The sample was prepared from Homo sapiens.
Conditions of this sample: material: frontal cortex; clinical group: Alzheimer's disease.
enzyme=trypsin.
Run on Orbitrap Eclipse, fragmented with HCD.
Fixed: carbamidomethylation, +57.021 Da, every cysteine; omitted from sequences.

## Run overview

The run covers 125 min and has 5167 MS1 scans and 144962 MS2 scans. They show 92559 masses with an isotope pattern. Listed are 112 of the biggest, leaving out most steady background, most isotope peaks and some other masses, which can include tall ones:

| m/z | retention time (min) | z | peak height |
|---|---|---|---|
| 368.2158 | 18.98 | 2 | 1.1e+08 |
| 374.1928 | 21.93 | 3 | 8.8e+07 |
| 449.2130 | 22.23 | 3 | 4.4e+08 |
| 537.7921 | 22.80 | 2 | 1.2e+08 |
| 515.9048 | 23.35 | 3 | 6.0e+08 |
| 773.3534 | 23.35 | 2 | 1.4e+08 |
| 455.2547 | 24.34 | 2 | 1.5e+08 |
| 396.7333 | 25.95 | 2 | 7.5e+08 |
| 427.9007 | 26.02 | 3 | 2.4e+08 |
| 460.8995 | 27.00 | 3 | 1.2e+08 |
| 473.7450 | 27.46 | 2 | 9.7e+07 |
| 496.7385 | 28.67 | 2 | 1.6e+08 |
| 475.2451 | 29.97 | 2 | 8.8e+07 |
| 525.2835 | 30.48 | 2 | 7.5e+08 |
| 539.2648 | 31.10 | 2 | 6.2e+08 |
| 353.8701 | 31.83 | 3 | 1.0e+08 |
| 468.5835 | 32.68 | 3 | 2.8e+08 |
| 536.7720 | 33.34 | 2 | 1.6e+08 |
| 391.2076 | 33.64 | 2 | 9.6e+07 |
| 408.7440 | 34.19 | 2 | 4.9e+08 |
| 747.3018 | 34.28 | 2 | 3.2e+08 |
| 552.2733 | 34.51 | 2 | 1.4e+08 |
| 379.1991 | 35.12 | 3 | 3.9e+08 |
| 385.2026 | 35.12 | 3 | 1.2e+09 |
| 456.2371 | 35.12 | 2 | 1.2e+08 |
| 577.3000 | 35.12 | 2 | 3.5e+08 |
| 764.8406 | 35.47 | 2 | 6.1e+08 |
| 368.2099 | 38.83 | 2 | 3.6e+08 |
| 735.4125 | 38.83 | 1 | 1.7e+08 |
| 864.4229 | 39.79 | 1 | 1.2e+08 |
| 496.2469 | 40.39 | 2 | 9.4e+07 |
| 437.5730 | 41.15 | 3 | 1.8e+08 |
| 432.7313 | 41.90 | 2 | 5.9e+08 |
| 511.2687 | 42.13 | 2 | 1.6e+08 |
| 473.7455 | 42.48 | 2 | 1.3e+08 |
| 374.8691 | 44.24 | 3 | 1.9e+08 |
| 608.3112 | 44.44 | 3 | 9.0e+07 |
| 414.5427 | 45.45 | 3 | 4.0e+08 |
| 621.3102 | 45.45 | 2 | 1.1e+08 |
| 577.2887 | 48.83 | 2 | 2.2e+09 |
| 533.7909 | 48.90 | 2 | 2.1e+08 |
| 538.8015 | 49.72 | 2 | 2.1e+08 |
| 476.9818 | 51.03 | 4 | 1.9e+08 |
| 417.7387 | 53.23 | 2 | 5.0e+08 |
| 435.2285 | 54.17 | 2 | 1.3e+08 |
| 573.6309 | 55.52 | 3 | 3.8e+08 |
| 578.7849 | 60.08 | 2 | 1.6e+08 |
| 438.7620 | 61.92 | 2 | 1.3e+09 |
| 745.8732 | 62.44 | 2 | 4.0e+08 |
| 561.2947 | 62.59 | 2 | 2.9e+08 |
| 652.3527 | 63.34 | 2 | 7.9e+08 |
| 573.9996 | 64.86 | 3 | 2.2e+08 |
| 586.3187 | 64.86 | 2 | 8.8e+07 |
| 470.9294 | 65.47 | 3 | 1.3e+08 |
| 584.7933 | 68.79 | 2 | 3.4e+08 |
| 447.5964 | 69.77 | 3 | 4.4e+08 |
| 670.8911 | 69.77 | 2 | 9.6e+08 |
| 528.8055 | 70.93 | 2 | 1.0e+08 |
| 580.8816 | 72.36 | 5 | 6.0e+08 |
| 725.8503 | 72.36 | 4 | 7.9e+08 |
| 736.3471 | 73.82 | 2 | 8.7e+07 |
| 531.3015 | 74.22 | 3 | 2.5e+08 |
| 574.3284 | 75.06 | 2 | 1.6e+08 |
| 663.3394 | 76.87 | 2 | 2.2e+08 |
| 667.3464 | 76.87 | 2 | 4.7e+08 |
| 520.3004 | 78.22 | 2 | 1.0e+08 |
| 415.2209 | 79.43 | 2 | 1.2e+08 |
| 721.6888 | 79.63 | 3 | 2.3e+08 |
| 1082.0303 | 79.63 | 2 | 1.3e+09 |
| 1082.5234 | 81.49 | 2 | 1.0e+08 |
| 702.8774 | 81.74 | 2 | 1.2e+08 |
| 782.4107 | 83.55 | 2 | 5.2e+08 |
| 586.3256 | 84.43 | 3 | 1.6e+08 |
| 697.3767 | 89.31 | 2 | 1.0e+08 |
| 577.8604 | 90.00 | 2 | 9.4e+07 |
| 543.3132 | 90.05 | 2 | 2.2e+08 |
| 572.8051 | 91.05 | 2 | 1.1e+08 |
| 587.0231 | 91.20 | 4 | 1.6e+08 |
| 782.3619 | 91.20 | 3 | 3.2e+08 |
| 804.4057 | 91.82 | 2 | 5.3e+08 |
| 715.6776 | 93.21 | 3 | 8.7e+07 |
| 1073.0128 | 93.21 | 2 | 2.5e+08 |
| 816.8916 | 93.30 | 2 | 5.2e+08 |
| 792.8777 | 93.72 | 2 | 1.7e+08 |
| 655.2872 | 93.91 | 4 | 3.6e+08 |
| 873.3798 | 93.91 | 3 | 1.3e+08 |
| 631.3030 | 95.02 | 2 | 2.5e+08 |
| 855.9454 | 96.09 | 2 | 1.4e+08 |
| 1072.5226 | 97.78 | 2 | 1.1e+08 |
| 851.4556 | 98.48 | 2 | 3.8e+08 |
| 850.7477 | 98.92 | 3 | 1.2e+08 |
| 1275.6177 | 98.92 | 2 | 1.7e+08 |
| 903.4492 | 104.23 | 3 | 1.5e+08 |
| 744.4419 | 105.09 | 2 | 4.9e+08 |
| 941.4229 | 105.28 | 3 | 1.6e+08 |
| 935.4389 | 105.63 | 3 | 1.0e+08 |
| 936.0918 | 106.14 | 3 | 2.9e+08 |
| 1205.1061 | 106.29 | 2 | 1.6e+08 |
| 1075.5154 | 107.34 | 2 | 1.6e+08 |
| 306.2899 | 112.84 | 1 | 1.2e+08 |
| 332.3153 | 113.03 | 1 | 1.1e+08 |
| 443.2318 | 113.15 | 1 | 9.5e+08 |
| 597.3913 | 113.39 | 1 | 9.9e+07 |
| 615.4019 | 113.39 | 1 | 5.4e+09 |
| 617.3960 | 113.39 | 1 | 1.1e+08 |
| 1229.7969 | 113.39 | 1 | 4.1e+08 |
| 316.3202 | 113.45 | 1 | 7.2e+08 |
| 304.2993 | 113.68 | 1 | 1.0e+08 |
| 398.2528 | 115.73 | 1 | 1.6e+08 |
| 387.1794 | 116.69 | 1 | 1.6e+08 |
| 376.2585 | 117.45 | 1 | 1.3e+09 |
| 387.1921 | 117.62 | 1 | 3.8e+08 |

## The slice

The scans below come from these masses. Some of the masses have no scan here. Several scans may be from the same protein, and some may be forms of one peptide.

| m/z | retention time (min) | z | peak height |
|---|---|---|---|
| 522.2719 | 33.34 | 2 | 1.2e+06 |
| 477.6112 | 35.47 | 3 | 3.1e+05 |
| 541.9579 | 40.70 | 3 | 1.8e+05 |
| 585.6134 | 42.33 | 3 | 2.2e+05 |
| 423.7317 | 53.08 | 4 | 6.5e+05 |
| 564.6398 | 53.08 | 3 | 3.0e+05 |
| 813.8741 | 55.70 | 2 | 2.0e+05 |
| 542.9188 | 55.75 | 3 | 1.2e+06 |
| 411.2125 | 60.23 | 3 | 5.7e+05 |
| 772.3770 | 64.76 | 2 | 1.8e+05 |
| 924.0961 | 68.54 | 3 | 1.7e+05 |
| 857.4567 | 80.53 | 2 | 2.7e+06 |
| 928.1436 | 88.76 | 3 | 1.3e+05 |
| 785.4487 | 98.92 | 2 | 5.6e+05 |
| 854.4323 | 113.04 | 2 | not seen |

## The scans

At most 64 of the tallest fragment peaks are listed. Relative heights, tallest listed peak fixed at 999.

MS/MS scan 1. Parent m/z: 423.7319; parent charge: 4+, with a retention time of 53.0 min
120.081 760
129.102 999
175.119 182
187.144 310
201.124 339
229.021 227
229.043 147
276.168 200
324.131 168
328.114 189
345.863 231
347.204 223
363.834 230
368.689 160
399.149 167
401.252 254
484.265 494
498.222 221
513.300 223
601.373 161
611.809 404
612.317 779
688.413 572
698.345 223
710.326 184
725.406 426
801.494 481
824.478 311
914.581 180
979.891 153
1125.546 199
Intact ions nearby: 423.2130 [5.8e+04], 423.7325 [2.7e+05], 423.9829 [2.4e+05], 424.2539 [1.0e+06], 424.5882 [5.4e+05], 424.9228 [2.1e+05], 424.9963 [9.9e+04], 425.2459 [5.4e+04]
Sequence: LDIKPDDAVLQHATR
Assignment confidence: high
Annotation:
175.119	y1
276.168	y2
347.204	y3
484.265	y4
612.317	y5
725.406	y6
824.478	y7
1125.546	y10
611.809	y11 2+
201.124	a2
328.114	int(PDD)
399.149	int(PDDA)
498.222	int(PDDAV)

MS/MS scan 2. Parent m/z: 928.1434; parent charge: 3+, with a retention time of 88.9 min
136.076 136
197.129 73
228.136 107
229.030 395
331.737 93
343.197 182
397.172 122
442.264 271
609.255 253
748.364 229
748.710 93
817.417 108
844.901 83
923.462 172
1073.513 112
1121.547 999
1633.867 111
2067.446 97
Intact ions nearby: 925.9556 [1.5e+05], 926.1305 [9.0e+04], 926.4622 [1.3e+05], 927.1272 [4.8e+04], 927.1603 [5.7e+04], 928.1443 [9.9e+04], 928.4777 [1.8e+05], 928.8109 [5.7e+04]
Sequence: TLQVVPPSDPDPLLASWHGGTGTSPPR
Assignment confidence: low
Annotation:
817.417	y16 2+
923.462	y18 2+
1121.547	y22 2+
343.197	b3
442.264	b4
197.129	b2-H2O
228.136	int(QV)
397.172	int(PPSD)
609.255	int(PPSDPD)

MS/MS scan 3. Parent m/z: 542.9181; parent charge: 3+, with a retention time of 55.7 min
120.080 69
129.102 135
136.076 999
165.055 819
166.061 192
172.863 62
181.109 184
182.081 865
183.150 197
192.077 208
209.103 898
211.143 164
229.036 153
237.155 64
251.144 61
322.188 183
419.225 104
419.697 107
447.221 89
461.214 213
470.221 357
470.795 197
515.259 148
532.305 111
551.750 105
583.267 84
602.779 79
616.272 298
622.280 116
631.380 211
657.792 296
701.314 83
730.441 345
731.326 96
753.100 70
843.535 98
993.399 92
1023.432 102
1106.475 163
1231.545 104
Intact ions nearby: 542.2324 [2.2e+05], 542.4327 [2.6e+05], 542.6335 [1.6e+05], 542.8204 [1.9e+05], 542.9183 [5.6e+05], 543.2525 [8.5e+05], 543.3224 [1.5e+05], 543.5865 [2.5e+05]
Sequence: AHLEYSHTYETLY
Assignment confidence: high
Annotation:
182.081	y1
209.103	b2
322.188	b3
419.697	b7 2+
470.221	b8 2+
551.750	b9 2+
1231.545	b10
616.272	b10 2+
461.214	b8-H2O 2+
657.792	b11-H2O 2+
181.109	a2
136.076	imm. Y

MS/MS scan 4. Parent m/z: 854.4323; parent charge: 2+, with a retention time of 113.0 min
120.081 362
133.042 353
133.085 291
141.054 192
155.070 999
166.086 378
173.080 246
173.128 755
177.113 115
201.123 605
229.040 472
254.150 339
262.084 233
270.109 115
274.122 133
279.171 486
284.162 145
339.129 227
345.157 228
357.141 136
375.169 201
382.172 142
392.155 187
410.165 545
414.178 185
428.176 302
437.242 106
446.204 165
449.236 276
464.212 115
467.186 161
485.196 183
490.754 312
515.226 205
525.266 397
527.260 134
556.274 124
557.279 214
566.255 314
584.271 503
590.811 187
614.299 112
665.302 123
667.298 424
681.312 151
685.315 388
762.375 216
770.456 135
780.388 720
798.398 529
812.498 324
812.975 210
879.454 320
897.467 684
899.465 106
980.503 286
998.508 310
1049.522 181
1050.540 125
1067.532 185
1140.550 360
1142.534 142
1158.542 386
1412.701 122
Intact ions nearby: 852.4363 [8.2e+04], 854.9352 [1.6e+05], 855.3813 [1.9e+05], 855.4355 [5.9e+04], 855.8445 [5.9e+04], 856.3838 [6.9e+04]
Sequence: DGPSAGVTIVTCLASLF
Assignment confidence: high
Annotation:
166.086	y1
279.171	y2
437.242	y4
270.109	b3
357.141	b4
428.176	b5
485.196	b6
584.271	b7
685.315	b8
798.398	b9
897.467	b10
998.508	b11
1158.542	b12
339.129	b4-H2O
410.165	b5-H2O
467.186	b6-H2O
566.255	b7-H2O
667.298	b8-H2O
780.388	b9-H2O
879.454	b10-H2O
980.503	b11-H2O
1140.550	b12-H2O
556.274	a7
173.128	int(VT-CO)
201.123	int(VT)
262.084	int(TC)
274.122	int(CL)
345.157	int(CLA)
375.169	int(TCL)
446.204	int(TCLA)
120.081	imm. F
133.042	imm. C(cam)

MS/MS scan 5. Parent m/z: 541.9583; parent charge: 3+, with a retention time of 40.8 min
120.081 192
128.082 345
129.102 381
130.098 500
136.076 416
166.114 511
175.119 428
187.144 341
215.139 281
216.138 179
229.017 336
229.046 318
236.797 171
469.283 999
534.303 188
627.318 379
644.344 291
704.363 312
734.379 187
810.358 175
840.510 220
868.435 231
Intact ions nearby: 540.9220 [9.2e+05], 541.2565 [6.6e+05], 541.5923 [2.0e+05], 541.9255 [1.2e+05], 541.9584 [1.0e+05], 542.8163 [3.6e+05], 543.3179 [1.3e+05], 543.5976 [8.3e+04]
Sequence: RFTPTTIYPTDRR
Assignment confidence: fairly high
Annotation:
175.119	y1
166.114	y2 2+
644.344	y5
734.379	y12 2+
704.363	b6
627.318	y5-NH3
120.081	imm. F
136.076	imm. Y

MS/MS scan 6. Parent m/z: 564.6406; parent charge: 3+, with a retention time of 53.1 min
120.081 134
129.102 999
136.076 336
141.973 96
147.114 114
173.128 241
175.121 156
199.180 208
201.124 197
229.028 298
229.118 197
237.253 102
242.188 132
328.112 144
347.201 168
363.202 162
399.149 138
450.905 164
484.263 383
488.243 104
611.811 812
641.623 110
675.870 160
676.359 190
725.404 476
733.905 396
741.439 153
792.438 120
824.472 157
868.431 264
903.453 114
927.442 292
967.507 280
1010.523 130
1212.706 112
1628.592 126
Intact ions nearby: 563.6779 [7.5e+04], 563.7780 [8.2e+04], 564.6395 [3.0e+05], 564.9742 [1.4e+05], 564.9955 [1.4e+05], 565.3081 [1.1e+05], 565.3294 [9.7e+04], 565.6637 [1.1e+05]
The same neutral mass as scan 1, at another charge and at about the same time. Shared peaks include that scan's y1, y3, y4, y6, y7 and y11 2+.
Sequence: LDIKPDDAVLQHATR
Assignment confidence: high
Annotation:
175.121	y1
347.201	y3
484.263	y4
725.404	y6
363.202	y6 2+
824.472	y7
1010.523	y9
611.811	y11 2+
675.870	y12 2+
450.905	y12 3+
229.118	b2
868.431	b8
967.507	b9
201.124	a2
242.188	int(IK)
328.112	int(PDD)
399.149	int(PDDA)

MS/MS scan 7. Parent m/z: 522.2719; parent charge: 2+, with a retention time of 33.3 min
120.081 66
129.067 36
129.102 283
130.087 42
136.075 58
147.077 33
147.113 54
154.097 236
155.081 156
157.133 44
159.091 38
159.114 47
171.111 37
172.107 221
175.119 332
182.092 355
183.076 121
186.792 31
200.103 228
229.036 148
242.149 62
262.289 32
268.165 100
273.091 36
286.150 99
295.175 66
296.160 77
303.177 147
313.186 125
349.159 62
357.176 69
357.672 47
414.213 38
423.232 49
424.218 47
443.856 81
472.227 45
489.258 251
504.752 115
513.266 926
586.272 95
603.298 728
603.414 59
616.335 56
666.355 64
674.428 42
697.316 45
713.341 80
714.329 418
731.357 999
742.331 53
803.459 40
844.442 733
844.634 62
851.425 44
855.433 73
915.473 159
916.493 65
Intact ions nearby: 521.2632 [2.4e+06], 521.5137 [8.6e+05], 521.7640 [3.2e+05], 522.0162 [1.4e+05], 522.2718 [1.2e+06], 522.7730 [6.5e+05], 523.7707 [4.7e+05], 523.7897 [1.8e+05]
Sequence: QAIQNWQR
Assignment confidence: high
Annotation:
175.119	y1
303.177	y2
489.258	y3
603.298	y4
731.357	y5
844.442	y6
915.473	y7
200.103	b2
313.186	b3
286.150	y2-NH3
472.227	y3-NH3
586.272	y4-NH3
714.329	y5-NH3
357.672	y5-NH3 2+
414.213	y6-NH3 2+
182.092	b2-H2O
183.076	b2-NH3
295.175	b3-H2O
296.160	b3-NH3
423.232	b4-H2O
424.218	b4-NH3
172.107	a2
513.266	precursor-H2O 2+
242.149	int(IQ)
159.091	imm. W

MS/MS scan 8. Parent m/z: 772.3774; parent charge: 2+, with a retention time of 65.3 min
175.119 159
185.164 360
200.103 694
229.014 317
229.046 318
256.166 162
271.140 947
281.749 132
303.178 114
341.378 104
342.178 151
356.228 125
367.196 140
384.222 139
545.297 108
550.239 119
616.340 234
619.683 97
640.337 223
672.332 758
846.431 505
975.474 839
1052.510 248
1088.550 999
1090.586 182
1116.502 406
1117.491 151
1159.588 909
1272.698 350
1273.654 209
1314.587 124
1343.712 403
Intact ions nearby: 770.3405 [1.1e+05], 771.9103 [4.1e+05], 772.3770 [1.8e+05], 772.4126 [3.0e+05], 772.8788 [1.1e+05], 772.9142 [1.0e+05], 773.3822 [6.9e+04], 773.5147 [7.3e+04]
Sequence: none found
Some peaks fit a peptide that may have been co-isolated: AQALAIETEAELQR/2 at m/z 771.91, with y1 175.119, b2 200.103, b3 271.140, y2 303.178, b4 384.222, y5 616.340, y7 846.431, y8 975.474, y10 1159.588, y12 1343.712

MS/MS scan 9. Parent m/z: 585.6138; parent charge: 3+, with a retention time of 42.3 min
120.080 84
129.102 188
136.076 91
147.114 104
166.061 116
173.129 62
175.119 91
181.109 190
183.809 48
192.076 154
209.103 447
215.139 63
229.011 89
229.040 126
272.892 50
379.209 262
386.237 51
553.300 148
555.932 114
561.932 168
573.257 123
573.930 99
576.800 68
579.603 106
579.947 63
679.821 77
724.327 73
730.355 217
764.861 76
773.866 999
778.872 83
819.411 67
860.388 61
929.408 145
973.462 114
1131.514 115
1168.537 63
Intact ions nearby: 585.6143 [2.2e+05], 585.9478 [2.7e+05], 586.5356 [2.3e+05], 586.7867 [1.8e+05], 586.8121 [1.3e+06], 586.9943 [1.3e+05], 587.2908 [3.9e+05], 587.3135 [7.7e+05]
Sequence: AHSTARPFYTEDFGR
Assignment confidence: high
Annotation:
175.119	y1
379.209	y3
724.327	y6
1131.514	y9
679.821	y11 2+
730.355	y12 2+
773.866	y13 2+
561.932	y14 3+
209.103	b2
764.861	y13-H2O 2+
181.109	a2
579.603	precursor-H2O 3+
120.080	imm. F
136.076	imm. Y

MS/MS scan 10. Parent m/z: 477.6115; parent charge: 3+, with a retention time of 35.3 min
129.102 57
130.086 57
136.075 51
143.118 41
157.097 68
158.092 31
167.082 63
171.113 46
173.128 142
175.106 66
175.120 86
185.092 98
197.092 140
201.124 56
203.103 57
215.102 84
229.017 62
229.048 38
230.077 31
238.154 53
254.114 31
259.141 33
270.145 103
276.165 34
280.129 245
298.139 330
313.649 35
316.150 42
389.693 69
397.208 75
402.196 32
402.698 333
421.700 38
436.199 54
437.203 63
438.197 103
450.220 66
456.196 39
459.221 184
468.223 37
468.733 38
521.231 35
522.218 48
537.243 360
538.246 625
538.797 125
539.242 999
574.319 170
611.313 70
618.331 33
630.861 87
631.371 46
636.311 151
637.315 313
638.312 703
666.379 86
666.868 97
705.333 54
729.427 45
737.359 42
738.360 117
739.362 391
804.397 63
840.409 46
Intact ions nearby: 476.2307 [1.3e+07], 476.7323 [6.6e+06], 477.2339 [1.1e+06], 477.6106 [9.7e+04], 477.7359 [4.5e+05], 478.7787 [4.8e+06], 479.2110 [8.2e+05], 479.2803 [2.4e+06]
Sequence: VALAAGSPARPPPAR
Assignment confidence: medium
Annotation:
175.120	y1
538.797	y11 2+
574.319	y12 2+
630.861	y13 2+
666.379	y14 2+
171.113	b2
158.092	y1-NH3
143.118	a2

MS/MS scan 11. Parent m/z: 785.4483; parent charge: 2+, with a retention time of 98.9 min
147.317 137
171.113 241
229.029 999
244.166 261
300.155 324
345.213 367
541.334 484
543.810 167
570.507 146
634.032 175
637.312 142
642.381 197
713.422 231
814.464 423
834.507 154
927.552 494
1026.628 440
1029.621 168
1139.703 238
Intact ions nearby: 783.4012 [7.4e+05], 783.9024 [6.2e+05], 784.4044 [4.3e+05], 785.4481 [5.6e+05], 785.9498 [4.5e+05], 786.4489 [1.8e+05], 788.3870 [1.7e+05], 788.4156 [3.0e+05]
Sequence: GLEMLVLTATPVTPK
Assignment confidence: high
Annotation:
244.166	y2
345.213	y3
541.334	y5
642.381	y6
713.422	y7
814.464	y8
927.552	y9
1026.628	y10
1139.703	y11
171.113	b2
300.155	b3

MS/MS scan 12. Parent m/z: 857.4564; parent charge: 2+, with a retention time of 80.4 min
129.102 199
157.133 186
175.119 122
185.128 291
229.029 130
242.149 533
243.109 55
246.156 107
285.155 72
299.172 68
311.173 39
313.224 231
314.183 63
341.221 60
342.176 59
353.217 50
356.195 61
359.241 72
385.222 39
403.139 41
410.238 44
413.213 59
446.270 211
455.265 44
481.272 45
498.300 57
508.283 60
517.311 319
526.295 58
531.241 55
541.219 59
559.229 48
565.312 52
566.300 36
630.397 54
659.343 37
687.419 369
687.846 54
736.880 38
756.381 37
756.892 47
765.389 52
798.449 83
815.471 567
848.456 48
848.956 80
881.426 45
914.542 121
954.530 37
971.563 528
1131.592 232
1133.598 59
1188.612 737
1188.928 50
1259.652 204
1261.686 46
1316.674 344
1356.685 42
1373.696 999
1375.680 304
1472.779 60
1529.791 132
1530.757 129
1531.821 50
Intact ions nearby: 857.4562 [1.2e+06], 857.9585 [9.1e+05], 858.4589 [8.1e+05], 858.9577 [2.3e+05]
Sequence: ALGVGGAGCGVQGLASLAR
Assignment confidence: high
Annotation:
175.119	y1
246.156	y2
359.241	y3
446.270	y4
517.311	y5
630.397	y6
687.419	y7
815.471	y8
914.542	y9
971.563	y10
1131.592	y11
566.300	y11 2+
1188.612	y12
1259.652	y13
1316.674	y14
1373.696	y15
1472.779	y16
736.880	y16 2+
1529.791	y17
765.389	y17 2+
185.128	b2
242.149	b3
341.221	b4
455.265	b6
526.295	b7
798.449	y8-NH3
954.530	y10-NH3
1356.685	y15-NH3
756.381	y17-H2O 2+
756.892	y17-NH3 2+
508.283	b7-H2O
565.312	b8-H2O
881.426	b11-H2O
157.133	a2
313.224	a4
498.300	a7
848.456	precursor-H2O 2+
848.956	precursor-NH3 2+
243.109	int(GGAG)
285.155	int(GVQ)
299.172	int(QGL)
342.176	int(GVQG)

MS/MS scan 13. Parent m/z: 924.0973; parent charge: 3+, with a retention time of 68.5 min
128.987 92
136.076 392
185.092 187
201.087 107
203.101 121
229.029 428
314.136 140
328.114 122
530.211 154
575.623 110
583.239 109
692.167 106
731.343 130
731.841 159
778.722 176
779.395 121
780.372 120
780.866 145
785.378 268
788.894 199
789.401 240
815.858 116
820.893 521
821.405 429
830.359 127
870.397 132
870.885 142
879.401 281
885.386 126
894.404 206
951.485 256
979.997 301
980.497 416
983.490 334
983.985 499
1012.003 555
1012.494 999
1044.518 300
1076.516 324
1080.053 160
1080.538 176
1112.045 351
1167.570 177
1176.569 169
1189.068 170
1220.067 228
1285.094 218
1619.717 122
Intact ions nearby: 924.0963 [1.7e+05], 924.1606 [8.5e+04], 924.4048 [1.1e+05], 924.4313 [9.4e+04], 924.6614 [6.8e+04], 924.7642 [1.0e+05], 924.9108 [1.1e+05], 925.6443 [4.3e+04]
Sequence: TTESEAEGPLDAPRPGPAM(ox)AGPLSSCR
Assignment confidence: fairly high
Annotation:
785.378	y15 2+
820.893	y16 2+
983.490	y19 2+
1012.003	y20 2+
1076.516	y21 2+
1112.045	y22 2+
1176.569	y23 2+
1220.067	y24 2+
203.101	b2
951.485	y19-CH4SO 2+
979.997	y20-CH4SO 2+
1044.518	y21-CH4SO 2+
1167.570	y23-H2O 2+
185.092	b2-H2O
314.136	b3-H2O
530.211	b5-H2O
980.497	y20-CH4SO 2+ M+1
983.985	y19 2+ M+1

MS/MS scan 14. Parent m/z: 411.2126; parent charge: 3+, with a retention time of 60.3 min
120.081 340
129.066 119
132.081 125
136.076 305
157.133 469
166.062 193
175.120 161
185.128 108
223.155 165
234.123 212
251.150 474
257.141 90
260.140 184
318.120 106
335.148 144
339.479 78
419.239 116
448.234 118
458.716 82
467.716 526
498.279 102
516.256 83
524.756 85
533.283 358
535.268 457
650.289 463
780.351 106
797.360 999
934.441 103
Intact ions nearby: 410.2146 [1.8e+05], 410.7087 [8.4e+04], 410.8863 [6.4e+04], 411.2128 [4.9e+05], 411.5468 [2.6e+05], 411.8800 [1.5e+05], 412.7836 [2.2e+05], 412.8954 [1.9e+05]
Sequence: ALLHFN(deam)SICR
Assignment confidence: high
Annotation:
175.120	y1
335.148	y2
448.234	y3
535.268	y4
650.289	y5
797.360	y6
467.716	y7 2+
185.128	b2
318.120	y2-NH3
458.716	y7-H2O 2+
157.133	a2
223.155	int(LH-CO)
251.150	int(LH)
120.081	imm. F

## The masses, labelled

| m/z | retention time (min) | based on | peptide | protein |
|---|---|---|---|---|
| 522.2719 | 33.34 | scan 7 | QAIQNWQR | FBXO41 |
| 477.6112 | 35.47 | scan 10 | VALAAGSPARPPPAR (uncertain) | AJM1, if the peptide is right |
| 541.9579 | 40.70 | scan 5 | RFTPTTIYPTDRR | AJM1 |
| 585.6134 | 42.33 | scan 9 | AHSTARPFYTEDFGR | AJM1 |
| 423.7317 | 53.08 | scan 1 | LDIKPDDAVLQHATR | AJM1 |
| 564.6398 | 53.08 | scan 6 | LDIKPDDAVLQHATR | AJM1 |
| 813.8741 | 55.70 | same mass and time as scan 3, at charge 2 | AHLEYSHTYETLY | FBXO41 |
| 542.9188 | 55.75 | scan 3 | AHLEYSHTYETLY | FBXO41 |
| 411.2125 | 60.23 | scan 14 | ALLHFN(deam)SICR | FBXO41 |
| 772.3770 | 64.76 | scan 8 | unknown | - |
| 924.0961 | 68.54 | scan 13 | TTESEAEGPLDAPRPGPAM(ox)AGPLSSCR | FBXO41 |
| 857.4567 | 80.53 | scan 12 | ALGVGGAGCGVQGLASLAR | FBXO41 |
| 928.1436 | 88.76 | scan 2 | TLQVVPPSDPDPLLASWHGGTGTSPPR (uncertain) | AJM1, if the peptide is right |
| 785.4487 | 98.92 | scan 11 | GLEMLVLTATPVTPK | FBXO41 |
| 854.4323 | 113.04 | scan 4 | DGPSAGVTIVTCLASLF | LONP2 |

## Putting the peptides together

- Scans 1, 5, 6 and 9: 3 peptides of Apical junction component 1 homolog (AJM1, C9J069). These scans cover residues 188-202, 367-381 and 933-945 of its 976 residues. Scans 2 and 10 may belong here too.
- Scans 3, 7, 11, 12, 13 and 14: 6 peptides of F-box only protein 41 (FBXO41, Q8TF61). These scans cover residues 27-39, 465-472, 493-519, 747-765 and 796-820 of its 875 residues.